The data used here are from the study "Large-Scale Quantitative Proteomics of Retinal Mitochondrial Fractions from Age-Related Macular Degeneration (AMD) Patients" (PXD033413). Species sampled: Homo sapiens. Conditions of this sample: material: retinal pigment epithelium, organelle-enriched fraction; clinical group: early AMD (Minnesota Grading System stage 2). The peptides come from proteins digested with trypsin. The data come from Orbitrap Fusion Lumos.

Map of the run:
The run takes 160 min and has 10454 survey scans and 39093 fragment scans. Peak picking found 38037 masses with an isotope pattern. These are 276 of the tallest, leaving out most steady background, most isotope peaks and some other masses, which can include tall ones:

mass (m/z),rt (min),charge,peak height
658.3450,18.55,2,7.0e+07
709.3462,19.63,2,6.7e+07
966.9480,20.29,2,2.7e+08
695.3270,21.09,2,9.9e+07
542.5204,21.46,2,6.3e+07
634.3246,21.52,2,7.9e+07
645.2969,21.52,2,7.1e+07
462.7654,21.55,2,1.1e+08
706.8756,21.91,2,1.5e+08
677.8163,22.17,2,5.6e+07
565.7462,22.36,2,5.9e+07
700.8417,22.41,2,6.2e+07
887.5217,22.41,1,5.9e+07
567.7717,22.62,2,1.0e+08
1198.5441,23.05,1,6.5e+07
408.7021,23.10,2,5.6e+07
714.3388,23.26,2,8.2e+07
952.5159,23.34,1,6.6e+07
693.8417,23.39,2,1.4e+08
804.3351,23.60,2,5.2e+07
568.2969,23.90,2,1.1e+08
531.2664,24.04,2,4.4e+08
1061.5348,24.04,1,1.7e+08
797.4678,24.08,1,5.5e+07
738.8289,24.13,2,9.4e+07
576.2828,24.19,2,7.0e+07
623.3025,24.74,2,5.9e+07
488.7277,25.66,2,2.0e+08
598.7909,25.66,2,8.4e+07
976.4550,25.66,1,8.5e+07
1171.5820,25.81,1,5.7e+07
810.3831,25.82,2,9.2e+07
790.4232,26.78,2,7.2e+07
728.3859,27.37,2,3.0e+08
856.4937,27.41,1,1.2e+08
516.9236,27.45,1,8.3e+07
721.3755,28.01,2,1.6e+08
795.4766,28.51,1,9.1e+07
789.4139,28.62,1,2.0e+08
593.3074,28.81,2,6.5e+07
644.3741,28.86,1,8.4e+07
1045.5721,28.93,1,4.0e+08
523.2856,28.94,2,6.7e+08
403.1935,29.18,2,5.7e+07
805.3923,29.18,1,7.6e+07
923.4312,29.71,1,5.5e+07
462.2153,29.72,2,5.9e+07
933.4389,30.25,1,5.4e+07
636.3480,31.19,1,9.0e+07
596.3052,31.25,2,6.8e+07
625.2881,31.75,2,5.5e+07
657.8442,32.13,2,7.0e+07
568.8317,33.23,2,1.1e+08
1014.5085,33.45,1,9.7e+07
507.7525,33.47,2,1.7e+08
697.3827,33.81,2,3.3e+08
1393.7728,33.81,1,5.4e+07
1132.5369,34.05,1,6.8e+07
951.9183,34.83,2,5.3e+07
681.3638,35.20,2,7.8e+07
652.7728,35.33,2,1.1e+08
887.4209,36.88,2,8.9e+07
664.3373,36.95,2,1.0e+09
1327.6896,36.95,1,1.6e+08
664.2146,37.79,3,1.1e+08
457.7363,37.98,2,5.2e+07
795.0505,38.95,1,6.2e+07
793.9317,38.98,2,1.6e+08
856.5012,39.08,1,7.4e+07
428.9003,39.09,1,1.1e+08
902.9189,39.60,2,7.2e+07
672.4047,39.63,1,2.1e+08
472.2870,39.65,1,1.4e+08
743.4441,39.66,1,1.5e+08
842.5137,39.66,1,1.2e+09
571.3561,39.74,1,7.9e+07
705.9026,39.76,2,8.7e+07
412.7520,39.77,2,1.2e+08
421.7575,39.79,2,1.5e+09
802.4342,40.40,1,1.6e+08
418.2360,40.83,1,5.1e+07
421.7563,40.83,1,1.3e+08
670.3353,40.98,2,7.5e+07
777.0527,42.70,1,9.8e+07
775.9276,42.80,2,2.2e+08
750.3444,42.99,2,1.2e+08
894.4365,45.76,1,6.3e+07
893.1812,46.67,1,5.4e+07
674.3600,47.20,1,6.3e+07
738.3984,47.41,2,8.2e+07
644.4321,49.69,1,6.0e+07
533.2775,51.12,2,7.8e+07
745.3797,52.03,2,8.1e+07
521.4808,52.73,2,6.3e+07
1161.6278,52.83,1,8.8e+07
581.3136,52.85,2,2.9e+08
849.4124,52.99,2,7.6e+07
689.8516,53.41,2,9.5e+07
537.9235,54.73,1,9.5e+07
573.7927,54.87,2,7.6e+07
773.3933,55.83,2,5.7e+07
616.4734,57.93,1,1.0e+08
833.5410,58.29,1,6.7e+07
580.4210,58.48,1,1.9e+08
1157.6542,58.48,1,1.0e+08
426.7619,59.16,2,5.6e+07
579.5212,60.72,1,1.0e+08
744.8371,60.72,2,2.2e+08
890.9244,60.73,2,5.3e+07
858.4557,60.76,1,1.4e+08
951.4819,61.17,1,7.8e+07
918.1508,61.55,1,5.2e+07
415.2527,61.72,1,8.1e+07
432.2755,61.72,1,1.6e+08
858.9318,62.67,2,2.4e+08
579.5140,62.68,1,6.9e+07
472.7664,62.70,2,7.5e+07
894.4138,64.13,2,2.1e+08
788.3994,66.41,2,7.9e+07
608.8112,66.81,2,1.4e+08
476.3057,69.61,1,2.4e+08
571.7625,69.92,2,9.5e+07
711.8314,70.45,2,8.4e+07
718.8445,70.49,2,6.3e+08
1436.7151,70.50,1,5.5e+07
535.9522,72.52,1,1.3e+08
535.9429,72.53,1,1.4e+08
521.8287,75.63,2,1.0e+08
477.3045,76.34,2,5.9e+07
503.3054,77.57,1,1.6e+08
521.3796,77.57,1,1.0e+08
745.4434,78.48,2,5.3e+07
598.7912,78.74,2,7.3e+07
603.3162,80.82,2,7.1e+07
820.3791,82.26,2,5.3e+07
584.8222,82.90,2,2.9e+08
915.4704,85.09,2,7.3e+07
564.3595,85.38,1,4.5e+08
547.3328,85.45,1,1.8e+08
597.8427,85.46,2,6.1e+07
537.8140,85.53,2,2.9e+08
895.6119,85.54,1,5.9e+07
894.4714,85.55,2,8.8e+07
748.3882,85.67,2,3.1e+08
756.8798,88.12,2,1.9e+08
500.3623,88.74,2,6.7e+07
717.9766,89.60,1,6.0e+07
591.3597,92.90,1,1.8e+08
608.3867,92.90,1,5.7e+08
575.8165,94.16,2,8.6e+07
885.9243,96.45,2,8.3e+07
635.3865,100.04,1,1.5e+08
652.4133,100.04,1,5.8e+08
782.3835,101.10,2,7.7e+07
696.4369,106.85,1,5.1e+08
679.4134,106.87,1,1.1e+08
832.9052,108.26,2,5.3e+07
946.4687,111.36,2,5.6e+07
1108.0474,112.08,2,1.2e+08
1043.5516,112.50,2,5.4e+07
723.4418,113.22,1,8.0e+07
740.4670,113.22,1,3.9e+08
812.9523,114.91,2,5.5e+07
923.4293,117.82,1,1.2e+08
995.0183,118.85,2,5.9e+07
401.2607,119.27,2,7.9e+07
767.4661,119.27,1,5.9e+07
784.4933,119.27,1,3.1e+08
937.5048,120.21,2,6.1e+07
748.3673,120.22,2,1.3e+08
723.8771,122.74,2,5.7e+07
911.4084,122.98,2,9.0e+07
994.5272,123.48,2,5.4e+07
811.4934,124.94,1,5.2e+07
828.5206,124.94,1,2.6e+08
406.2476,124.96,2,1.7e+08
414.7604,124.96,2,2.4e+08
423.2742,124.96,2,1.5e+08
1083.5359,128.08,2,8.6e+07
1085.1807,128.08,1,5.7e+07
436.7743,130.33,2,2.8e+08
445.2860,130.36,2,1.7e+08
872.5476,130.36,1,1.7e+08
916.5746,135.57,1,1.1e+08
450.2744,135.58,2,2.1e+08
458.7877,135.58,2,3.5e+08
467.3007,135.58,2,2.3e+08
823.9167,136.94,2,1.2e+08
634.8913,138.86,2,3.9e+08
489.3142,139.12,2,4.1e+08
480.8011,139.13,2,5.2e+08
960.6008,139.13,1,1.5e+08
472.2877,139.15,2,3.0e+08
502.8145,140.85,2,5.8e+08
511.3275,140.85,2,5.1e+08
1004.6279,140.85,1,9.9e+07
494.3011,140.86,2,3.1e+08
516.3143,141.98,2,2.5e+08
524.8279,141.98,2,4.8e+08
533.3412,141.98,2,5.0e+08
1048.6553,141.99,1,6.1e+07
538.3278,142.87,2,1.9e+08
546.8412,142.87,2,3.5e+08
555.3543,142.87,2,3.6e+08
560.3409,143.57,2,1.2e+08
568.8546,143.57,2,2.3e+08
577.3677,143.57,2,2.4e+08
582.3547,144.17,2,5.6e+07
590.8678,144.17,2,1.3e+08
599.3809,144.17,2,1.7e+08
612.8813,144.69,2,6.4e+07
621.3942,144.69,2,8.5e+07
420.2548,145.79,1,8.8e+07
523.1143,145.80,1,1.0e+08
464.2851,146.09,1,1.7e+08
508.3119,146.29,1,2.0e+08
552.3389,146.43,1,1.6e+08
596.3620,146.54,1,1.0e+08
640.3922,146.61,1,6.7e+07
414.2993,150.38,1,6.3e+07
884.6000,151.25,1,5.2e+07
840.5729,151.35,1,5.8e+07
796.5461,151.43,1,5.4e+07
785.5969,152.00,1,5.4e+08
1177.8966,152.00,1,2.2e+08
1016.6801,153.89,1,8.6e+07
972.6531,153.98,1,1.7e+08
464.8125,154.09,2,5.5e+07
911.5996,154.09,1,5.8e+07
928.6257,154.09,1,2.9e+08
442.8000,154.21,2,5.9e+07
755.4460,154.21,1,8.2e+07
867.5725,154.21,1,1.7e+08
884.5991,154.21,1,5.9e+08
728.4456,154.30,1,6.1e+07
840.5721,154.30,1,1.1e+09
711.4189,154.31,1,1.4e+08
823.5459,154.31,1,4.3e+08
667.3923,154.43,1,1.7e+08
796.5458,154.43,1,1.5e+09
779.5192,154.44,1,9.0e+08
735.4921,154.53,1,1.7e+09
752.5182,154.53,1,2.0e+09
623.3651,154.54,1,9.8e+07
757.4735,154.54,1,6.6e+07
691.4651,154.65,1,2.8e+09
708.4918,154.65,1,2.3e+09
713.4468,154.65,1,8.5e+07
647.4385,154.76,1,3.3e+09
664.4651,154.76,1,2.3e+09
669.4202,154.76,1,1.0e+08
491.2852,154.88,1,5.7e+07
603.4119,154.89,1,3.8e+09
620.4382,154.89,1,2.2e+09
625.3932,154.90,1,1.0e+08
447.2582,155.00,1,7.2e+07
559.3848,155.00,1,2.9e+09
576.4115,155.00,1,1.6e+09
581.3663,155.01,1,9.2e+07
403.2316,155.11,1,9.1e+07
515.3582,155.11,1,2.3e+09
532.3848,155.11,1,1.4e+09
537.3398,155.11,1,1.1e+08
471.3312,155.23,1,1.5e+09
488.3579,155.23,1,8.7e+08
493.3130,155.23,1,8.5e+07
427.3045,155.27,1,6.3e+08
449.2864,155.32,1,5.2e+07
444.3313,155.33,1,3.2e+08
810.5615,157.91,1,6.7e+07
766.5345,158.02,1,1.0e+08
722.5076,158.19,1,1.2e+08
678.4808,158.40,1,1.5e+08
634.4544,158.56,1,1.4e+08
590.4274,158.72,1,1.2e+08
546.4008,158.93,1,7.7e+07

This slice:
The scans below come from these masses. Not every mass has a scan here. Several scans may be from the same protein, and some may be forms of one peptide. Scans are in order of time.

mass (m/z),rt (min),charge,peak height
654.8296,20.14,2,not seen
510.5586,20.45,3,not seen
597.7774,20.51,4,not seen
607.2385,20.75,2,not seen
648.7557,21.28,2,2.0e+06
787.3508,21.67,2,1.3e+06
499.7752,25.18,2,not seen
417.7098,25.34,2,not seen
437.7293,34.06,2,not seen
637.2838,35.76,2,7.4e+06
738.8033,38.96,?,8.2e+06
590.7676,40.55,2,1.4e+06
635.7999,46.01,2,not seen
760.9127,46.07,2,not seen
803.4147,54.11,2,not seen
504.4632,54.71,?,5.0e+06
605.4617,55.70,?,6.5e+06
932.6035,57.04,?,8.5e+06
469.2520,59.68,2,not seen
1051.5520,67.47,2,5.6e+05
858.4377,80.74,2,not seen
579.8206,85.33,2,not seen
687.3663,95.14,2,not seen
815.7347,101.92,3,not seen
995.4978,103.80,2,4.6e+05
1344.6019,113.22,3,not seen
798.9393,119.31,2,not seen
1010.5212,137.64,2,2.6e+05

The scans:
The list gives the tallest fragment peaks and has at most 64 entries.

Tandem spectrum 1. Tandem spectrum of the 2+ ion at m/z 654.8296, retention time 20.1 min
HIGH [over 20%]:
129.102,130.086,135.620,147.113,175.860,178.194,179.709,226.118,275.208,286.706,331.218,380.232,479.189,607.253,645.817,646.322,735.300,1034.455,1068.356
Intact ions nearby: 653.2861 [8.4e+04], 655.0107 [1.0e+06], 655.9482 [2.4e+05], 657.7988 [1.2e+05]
Sequence: [Gln->pyro-Glu]-QETHQQLADKK
Estimated confidence: confident, 99%
Peaks accounted for:
* 129.102 = y(1)-H2O
* 1034.455 = b(9)
* 275.208 = y(2)
* 646.322 = prec-NH3^2+
* 479.189 = b(4)
* 607.253 = b(5)
* 147.113 = y(1)
* 735.300 = b(6)
* 130.086 = y(1)-NH3

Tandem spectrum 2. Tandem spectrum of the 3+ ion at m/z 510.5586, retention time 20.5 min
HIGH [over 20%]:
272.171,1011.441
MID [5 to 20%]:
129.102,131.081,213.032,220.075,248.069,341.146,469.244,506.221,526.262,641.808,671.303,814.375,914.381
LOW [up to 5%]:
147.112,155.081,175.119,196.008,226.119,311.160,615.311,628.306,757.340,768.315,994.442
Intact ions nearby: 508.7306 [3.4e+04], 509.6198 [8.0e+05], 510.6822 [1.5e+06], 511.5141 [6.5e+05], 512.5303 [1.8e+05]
Sequence: SC[Carbamidomethyl]PGADKGPASDDPR
Estimated confidence: fairly confident, 85%
Peaks accounted for:
* 272.171 = y(2)
* 248.069 = b(2)
* 641.808 = y(13)^2+
* 506.221 = b(11)-NH3^2+
* 814.375 = y(8)
* 341.146 = internal PGAD
* 220.075 = a(2)
* 526.262 = internal PGADKG
* 757.340 = y(7)
* 226.119 = internal PGA
* 175.119 = y(1)
* 155.081 = internal PG

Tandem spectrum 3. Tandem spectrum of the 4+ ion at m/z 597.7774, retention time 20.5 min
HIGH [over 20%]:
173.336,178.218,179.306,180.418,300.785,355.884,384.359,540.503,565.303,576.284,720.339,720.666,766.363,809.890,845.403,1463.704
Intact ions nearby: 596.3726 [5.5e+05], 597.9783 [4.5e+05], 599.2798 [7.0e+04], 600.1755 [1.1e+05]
Sequence: QTPADGEASGESEPAKGSEEAKGR
Estimated confidence: tentative, 60%
Peaks accounted for:
* 565.303 = y(11)^2+
* 766.363 = y(15)^2+
* 809.890 = y(16)^2+
* 540.503 = y(22)^4+
* 845.403 = y(17)^2+
* 720.339 = y(22)^3+

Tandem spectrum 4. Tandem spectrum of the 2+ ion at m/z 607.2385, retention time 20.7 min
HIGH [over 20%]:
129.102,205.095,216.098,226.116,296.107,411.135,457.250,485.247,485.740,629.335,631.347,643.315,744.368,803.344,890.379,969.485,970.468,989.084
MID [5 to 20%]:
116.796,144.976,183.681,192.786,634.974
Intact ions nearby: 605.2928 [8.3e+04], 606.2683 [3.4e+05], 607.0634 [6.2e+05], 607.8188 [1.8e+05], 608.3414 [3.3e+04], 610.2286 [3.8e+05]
Sequence: C[Carbamidomethyl]YSC[Carbamidomethyl]PNEQR
Estimated confidence: fairly confident, 90%
Peaks accounted for:
* 890.379 = y(7)
* 296.107 = a(2)
* 643.315 = y(5)
* 803.344 = y(6)
* 411.135 = b(3)

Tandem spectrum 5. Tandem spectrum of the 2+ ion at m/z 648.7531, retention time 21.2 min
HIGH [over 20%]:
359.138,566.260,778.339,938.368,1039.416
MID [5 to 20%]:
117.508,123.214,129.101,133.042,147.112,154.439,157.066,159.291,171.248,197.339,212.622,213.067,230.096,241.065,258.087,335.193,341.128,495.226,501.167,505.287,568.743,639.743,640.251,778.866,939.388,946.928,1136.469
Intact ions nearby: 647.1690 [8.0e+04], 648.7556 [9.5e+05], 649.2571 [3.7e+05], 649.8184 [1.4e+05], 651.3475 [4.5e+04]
Sequence: C[Carbamidomethyl]PTC[Carbamidomethyl]PDAC[Carbamidomethyl]STK
Estimated confidence: confident, 99%
Peaks accounted for:
* 778.339 = y(7)
* 359.138 = b(3)
* 1039.416 = y(9)
* 938.368 = y(8)
* 566.260 = y(5)
* 133.042 = a(1)
* 568.743 = y(10)^2+
* 341.128 = b(3)-H2O
* 639.743 = prec-H2O^2+
* 230.096 = a(2)
* 335.193 = y(3)
* 1136.469 = y(10)
* 495.226 = y(4)
* 129.101 = y(1)-H2O
* 258.087 = b(2)
* 147.112 = y(1)

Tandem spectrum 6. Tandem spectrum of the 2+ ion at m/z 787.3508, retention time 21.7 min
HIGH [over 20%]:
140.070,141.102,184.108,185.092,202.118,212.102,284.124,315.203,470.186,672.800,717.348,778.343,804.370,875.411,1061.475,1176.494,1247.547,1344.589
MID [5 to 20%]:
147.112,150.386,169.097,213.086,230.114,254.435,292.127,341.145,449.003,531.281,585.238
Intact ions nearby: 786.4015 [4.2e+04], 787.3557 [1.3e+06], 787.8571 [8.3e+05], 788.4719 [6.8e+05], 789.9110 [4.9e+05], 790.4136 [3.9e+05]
Sequence: QTPADGEASGESEPAK
Estimated confidence: confident, 99%
Peaks accounted for:
* 1344.589 = y(14)
* 1061.475 = y(11)
* 315.203 = y(3)
* 672.800 = y(14)^2+
* 875.411 = y(9)
* 284.124 = internal PAD
* 804.370 = y(8)
* 1176.494 = y(12)
* 778.343 = prec-H2O^2+
* 1247.547 = y(13)
* 212.102 = b(2)-H2O
* 202.118 = a(2)
* 141.102 = internal PA-CO
* 470.186 = internal PADGE
* 717.348 = y(7)
* 147.112 = y(1)
* 531.281 = y(5)
* 169.097 = internal PA
* 341.145 = internal PADG
* 230.114 = b(2)
* 213.086 = b(2)-NH3

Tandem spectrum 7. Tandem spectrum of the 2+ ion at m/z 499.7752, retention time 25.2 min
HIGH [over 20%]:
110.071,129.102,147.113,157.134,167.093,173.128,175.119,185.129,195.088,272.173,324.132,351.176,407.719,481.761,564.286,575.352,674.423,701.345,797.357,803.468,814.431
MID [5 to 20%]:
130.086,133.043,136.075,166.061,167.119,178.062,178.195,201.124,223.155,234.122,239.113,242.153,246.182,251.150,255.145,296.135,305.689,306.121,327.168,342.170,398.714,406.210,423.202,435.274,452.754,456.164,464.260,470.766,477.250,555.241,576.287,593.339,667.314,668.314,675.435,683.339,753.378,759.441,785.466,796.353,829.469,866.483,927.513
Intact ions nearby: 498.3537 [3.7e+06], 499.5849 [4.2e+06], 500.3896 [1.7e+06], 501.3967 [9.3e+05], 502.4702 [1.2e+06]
Sequence: ALIHSAC[Carbamidomethyl]VK
Estimated confidence: confident, 99%
Peaks accounted for:
* 701.345 = y(6)
* 351.176 = y(6)^2+
* 564.286 = y(5)
* 110.071 = H immonium
* 157.134 = a(2)
* 407.719 = y(7)^2+
* 185.129 = b(2)
* 814.431 = y(7)
* 147.113 = y(1)
* 129.102 = y(1)-H2O
* 477.250 = y(4)
* 435.274 = b(4)
* 251.150 = internal IH
* 342.170 = y(6)-H2O^2+
* 130.086 = y(1)-NH3
* 753.378 = b(7)
* 398.714 = y(7)-H2O^2+
* 406.210 = y(3)
* 464.260 = y(8)^2+
* 246.182 = y(2)
* 593.339 = b(6)
* 296.135 = internal HSA
* 683.339 = y(6)-H2O
* 927.513 = y(8)
* 223.155 = internal IH-CO
* 167.119 = b(2)-H2O
* 133.043 = C(cam) immonium

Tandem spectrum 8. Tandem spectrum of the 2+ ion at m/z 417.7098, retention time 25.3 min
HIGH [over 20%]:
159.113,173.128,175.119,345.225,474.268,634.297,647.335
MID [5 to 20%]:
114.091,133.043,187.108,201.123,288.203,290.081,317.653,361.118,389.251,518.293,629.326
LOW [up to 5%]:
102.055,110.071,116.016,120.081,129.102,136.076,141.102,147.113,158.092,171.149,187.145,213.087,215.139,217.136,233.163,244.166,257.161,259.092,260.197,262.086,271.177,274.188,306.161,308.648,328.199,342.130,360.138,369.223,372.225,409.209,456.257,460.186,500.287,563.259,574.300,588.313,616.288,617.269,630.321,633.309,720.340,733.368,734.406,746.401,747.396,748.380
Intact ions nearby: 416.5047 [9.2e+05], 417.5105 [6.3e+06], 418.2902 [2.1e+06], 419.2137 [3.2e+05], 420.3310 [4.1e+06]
Sequence: SLC[Carbamidomethyl]EAVR
Estimated confidence: confident, 99%
Peaks accounted for:
* 173.128 = a(2)
* 634.297 = y(5)
* 175.119 = y(1)
* 474.268 = y(4)
* 345.225 = y(3)
* 133.043 = C(cam) immonium
* 201.123 = b(2)
* 361.118 = internal C[Carbamidomethyl]EA
* 317.653 = y(5)^2+
* 290.081 = internal C[Carbamidomethyl]E
* 158.092 = y(1)-NH3
* 274.188 = y(2)
* 617.269 = y(5)-NH3
* 262.086 = internal C[Carbamidomethyl]E-CO
* 328.199 = y(3)-NH3
* 456.257 = y(4)-H2O
* 308.648 = y(5)-H2O^2+
* 616.288 = y(5)-H2O
* 257.161 = y(2)-NH3
* 460.186 = internal C[Carbamidomethyl]EAV
* 102.055 = E immonium

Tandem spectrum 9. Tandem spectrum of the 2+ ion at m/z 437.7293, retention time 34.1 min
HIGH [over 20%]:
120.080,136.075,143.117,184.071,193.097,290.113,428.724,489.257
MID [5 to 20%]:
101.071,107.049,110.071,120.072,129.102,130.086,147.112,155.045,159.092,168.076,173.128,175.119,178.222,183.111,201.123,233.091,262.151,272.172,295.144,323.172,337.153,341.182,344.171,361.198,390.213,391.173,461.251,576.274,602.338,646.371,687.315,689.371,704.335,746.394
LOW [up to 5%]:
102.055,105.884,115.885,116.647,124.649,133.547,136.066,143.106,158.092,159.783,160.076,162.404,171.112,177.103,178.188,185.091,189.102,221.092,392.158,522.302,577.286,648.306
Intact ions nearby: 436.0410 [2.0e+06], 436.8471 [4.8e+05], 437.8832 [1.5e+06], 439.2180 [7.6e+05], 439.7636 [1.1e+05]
Sequence: QGSIGAWR
Estimated confidence: confident, 99%
Peaks accounted for:
* 489.257 = y(4)
* 428.724 = prec-H2O^2+
* 175.119 = y(1)
* 689.371 = y(6)
* 101.071 = a(1)
* 159.092 = W immonium
* 746.394 = y(7)
* 602.338 = y(5)
* 344.171 = y(2)-NH3
* 361.198 = y(2)
* 168.076 = b(2)-H2O
* 158.092 = a(2)

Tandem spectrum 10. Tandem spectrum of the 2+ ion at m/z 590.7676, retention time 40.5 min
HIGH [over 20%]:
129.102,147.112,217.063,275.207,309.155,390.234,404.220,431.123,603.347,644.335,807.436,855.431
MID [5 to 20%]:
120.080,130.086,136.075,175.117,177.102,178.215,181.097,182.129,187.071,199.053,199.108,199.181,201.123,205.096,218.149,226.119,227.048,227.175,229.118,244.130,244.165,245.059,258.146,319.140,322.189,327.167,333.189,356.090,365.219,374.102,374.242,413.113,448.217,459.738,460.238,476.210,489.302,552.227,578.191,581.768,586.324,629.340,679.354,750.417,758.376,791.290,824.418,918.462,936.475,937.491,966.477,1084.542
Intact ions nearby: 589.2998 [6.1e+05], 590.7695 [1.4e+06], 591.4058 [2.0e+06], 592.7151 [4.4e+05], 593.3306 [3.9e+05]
Sequence: C[Pyro-carbamidomethyl]TEGFNVDKK
Estimated confidence: leaning, 75%
Peaks accounted for:
* 275.207 = y(2)
* 807.436 = y(7)
* 431.123 = b(4)
* 603.347 = y(5)
* 147.112 = y(1)
* 129.102 = y(1)-H2O
* 390.234 = y(3)
* 217.063 = a(2)
* 404.220 = y(7)^2+
* 356.090 = b(3)-H2O
* 120.080 = F immonium
* 245.059 = b(2)
* 750.417 = y(6)
* 578.191 = b(5)
* 374.102 = b(3)
* 130.086 = y(1)-NH3
* 413.113 = b(4)-H2O
* 586.324 = y(5)-NH3
* 227.048 = b(2)-H2O
* 489.302 = y(4)
* 244.130 = internal DK
* 187.071 = internal EG
* 936.475 = y(8)
* 918.462 = y(8)-H2O
* 177.102 = internal GF-CO
* 319.140 = internal GFN
* 476.210 = internal FNVD
* 581.768 = prec-H2O^2+
* 459.738 = y(8)-H2O^2+
* 205.096 = internal GF

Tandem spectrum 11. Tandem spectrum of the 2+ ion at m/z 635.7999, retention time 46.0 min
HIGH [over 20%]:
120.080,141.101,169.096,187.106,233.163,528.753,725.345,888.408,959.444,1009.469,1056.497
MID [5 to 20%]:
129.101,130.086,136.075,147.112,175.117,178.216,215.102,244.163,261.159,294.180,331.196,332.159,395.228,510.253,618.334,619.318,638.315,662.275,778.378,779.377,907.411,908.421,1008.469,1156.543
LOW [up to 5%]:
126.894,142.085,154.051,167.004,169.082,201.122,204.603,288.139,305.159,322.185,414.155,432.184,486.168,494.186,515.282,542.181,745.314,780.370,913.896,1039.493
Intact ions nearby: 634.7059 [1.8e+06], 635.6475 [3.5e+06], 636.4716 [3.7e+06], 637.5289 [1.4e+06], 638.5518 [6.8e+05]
Sequence: DVPAYSQDTFK
Estimated confidence: confident, 99%
Peaks accounted for:
* 888.408 = y(7)
* 528.753 = y(9)^2+
* 187.106 = a(2)
* 959.444 = y(8)
* 169.096 = internal PA
* 1056.497 = y(9)
* 725.345 = y(6)
* 141.101 = internal PA-CO
* 120.080 = F immonium
* 147.112 = y(1)
* 395.228 = y(3)
* 662.275 = internal PAYSQD
* 332.159 = internal PAY
* 136.075 = Y immonium
* 129.101 = y(1)-H2O
* 215.102 = b(2)
* 294.180 = y(2)
* 130.086 = y(1)-NH3
* 510.253 = y(4)
* 638.315 = y(5)
* 494.186 = internal YSQD

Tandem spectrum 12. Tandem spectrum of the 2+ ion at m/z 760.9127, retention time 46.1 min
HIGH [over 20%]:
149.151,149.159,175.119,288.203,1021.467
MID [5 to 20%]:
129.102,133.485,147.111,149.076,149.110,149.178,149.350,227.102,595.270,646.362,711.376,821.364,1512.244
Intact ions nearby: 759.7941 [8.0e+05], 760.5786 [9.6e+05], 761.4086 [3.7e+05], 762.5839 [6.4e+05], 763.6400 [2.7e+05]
Sequence: no reliable match

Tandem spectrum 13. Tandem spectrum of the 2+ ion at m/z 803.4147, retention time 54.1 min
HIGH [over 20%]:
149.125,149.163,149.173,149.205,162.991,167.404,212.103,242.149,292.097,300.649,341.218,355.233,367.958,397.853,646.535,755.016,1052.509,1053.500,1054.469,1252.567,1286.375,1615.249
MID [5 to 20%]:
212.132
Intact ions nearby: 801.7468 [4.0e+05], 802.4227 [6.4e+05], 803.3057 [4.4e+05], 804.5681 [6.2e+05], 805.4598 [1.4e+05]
Sequence: none found

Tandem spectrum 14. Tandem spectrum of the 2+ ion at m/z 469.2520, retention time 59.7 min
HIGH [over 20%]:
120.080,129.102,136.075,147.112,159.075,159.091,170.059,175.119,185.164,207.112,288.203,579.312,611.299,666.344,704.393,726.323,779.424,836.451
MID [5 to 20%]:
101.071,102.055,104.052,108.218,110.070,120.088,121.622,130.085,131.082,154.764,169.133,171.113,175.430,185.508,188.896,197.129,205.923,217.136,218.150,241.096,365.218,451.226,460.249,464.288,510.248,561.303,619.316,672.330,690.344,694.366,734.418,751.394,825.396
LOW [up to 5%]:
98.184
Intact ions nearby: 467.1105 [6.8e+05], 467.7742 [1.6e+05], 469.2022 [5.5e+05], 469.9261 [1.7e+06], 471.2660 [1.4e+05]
Sequence: TGISDVFAK
Estimated confidence: confident, 99%
Peaks accounted for:
* 666.344 = y(6)
* 120.080 = F immonium
* 836.451 = y(8)
* 147.112 = y(1)
* 129.102 = y(1)-H2O
* 779.424 = y(7)
* 159.075 = b(2)
* 579.312 = y(5)
* 131.082 = a(2)
* 218.150 = y(2)
* 460.249 = prec-H2O^2+
* 464.288 = y(4)
* 365.218 = y(3)
* 561.303 = y(5)-H2O
* 130.085 = y(1)-NH3

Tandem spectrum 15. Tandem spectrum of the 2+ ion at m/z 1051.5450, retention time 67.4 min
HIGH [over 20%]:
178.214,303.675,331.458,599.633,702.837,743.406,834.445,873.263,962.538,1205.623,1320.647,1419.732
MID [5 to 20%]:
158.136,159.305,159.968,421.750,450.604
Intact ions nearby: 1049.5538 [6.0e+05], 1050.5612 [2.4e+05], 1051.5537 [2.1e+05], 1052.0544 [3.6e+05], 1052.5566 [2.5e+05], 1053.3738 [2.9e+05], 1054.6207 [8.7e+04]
Sequence: EIQQALVDAGDKPATFVGSR
Estimated confidence: fairly confident, 90%
Peaks accounted for:
* 1320.647 = y(13)
* 962.538 = y(9)
* 1205.623 = y(12)
* 834.445 = y(8)

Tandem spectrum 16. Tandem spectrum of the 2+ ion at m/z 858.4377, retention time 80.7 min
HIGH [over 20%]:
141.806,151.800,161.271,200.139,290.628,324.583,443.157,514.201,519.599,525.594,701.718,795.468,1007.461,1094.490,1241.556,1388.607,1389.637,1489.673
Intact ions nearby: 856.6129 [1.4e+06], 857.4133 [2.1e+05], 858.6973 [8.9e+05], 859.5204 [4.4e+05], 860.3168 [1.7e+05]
Sequence: unidentified

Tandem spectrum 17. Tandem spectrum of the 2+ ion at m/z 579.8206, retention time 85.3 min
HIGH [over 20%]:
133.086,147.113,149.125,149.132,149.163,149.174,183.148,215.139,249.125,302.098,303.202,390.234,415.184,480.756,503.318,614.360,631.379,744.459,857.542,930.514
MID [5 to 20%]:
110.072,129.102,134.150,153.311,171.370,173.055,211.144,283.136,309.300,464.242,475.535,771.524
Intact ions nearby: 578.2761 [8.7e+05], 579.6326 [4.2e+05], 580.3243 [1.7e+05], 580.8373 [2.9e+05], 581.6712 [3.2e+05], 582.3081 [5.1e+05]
Sequence: N[Deamidated]GEILQISVGK
Estimated confidence: confident, 98%
Peaks accounted for:
* 744.459 = y(7)
* 302.098 = b(3)
* 503.318 = y(5)
* 390.234 = y(4)
* 415.184 = b(4)
* 631.379 = y(6)
* 857.542 = y(8)
* 147.113 = y(1)
* 303.202 = y(3)
* 173.055 = b(2)
* 129.102 = y(1)-H2O

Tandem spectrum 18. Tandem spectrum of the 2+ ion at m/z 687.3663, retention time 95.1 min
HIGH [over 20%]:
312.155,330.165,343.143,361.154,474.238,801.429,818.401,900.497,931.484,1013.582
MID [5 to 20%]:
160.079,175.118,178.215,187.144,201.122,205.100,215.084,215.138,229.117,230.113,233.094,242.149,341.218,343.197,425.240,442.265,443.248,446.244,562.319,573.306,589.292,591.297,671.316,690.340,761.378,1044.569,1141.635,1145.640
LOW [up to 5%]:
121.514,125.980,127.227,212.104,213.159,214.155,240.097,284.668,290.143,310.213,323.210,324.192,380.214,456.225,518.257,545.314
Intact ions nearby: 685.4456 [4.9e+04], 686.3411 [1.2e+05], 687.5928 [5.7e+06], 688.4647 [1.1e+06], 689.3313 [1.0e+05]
Sequence: DLTLLGATAVEDR
Estimated confidence: confident, 99%
Peaks accounted for:
* 818.401 = y(8)
* 931.484 = y(9)
* 312.155 = b(3)-H2O
* 330.165 = b(3)
* 425.240 = b(4)-H2O
* 573.306 = y(11)^2+
* 175.118 = y(1)
* 343.197 = internal LGAT
* 242.149 = internal LGA
* 201.122 = a(2)
* 230.113 = internal GAT
* 690.340 = y(6)
* 229.117 = b(2)
* 1044.569 = y(10)
* 443.248 = b(4)
* 761.378 = y(7)
* 589.292 = y(5)
* 290.143 = y(2)
* 518.257 = y(4)
* 212.104 = internal GAT-H2O

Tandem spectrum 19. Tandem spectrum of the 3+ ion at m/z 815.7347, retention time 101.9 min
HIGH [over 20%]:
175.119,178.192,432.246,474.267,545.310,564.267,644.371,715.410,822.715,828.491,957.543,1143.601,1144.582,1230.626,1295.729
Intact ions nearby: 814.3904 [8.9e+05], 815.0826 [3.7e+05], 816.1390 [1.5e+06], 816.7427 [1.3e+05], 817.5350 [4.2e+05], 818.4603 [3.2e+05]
Sequence: ELQEM[Oxidation]VQAQAASGEELAVAVAER
Estimated confidence: fairly confident, 90%
Peaks accounted for:
* 715.410 = y(7)
* 545.310 = y(5)
* 644.371 = y(6)
* 1230.626 = y(12)
* 474.267 = y(4)
* 957.543 = y(9)
* 828.491 = y(8)
* 1143.601 = y(11)
* 175.119 = y(1)

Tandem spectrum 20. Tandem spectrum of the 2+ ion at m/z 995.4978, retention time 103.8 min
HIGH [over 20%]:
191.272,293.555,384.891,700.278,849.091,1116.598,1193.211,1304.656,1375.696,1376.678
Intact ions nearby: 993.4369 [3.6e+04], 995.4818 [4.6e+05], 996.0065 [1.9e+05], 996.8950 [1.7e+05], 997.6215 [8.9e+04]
Sequence: IGDTDLAGMSSEQVAQVLR
Estimated confidence: tentative, 60%
Peaks accounted for:
* 1375.696 = y(13)
* 1304.656 = y(12)
* 1116.598 = y(10)

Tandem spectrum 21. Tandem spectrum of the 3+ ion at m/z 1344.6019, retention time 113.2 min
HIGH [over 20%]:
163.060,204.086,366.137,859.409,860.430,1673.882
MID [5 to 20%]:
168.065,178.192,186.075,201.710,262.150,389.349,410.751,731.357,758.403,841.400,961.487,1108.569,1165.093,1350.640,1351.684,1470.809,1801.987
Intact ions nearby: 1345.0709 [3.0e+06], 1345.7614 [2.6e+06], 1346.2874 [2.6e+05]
Sequence: none found

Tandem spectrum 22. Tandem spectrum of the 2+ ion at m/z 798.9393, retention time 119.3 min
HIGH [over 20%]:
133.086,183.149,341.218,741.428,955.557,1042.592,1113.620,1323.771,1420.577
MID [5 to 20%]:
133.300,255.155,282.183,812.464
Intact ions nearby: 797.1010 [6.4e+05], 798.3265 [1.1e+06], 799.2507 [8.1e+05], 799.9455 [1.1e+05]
Sequence: WSPIASTLPELVQR
Estimated confidence: fairly confident, 90%
Peaks accounted for:
* 1113.620 = y(10)
* 741.428 = y(6)
* 1042.592 = y(9)
* 341.218 = internal LVQ
* 955.557 = y(8)
* 1323.771 = y(12)
* 282.183 = internal PIA

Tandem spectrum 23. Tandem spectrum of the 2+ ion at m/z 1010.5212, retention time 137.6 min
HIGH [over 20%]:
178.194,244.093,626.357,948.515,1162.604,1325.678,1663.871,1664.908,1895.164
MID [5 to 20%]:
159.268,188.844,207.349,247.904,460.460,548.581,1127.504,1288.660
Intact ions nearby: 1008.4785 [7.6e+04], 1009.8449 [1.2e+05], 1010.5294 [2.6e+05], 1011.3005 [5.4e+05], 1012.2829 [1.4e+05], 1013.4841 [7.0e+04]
Sequence: QDIPAGLYVDPYELASLR
Estimated confidence: fairly confident, 90%
Peaks accounted for:
* 948.515 = y(8)
* 1325.678 = y(11)
* 1663.871 = y(15)
* 244.093 = b(2)
* 1162.604 = y(10)

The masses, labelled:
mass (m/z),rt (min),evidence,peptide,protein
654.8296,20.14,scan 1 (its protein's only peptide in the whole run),[Gln->pyro-Glu]-QETHQQLADKK,MRPS5 (rests on one peptide)
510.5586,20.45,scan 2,SC[Carbamidomethyl]PGADKGPASDDPR,PRKCB
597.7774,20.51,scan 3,QTPADGEASGESEPAKGSEEAKGR (uncertain),"SLC12A2, if the peptide is right"
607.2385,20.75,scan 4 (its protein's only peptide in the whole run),C[Carbamidomethyl]YSC[Carbamidomethyl]PNEQR,TMEM184B (rests on one peptide)
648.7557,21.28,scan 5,C[Carbamidomethyl]PTC[Carbamidomethyl]PDAC[Carbamidomethyl]STK,ITGB5
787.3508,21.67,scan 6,QTPADGEASGESEPAK,SLC12A2
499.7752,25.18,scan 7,ALIHSAC[Carbamidomethyl]VK,CRYZ
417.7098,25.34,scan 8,SLC[Carbamidomethyl]EAVR,SFRP5
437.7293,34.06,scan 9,QGSIGAWR,SLC6A20
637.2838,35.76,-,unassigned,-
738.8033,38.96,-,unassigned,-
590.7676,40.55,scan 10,C[Pyro-carbamidomethyl]TEGFNVDKK (uncertain),"VTN, if the peptide is right"
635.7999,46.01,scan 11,DVPAYSQDTFK,RPN1
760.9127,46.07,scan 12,unassigned,-
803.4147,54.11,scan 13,unassigned,-
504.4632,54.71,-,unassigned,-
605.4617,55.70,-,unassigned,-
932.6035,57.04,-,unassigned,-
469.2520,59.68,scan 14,TGISDVFAK,NCL
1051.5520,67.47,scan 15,EIQQALVDAGDKPATFVGSR,UFSP2
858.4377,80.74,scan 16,unassigned,-
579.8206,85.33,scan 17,N[Deamidated]GEILQISVGK,TMX4
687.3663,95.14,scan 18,DLTLLGATAVEDR,ATP11A
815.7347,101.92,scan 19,ELQEM[Oxidation]VQAQAASGEELAVAVAER,RLBP1
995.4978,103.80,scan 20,IGDTDLAGMSSEQVAQVLR (uncertain),"MPDZ, if the peptide is right"
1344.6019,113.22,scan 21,unassigned,-
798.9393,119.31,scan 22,WSPIASTLPELVQR,DCTN2
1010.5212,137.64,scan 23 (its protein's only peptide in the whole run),QDIPAGLYVDPYELASLR,PIGX (rests on one peptide)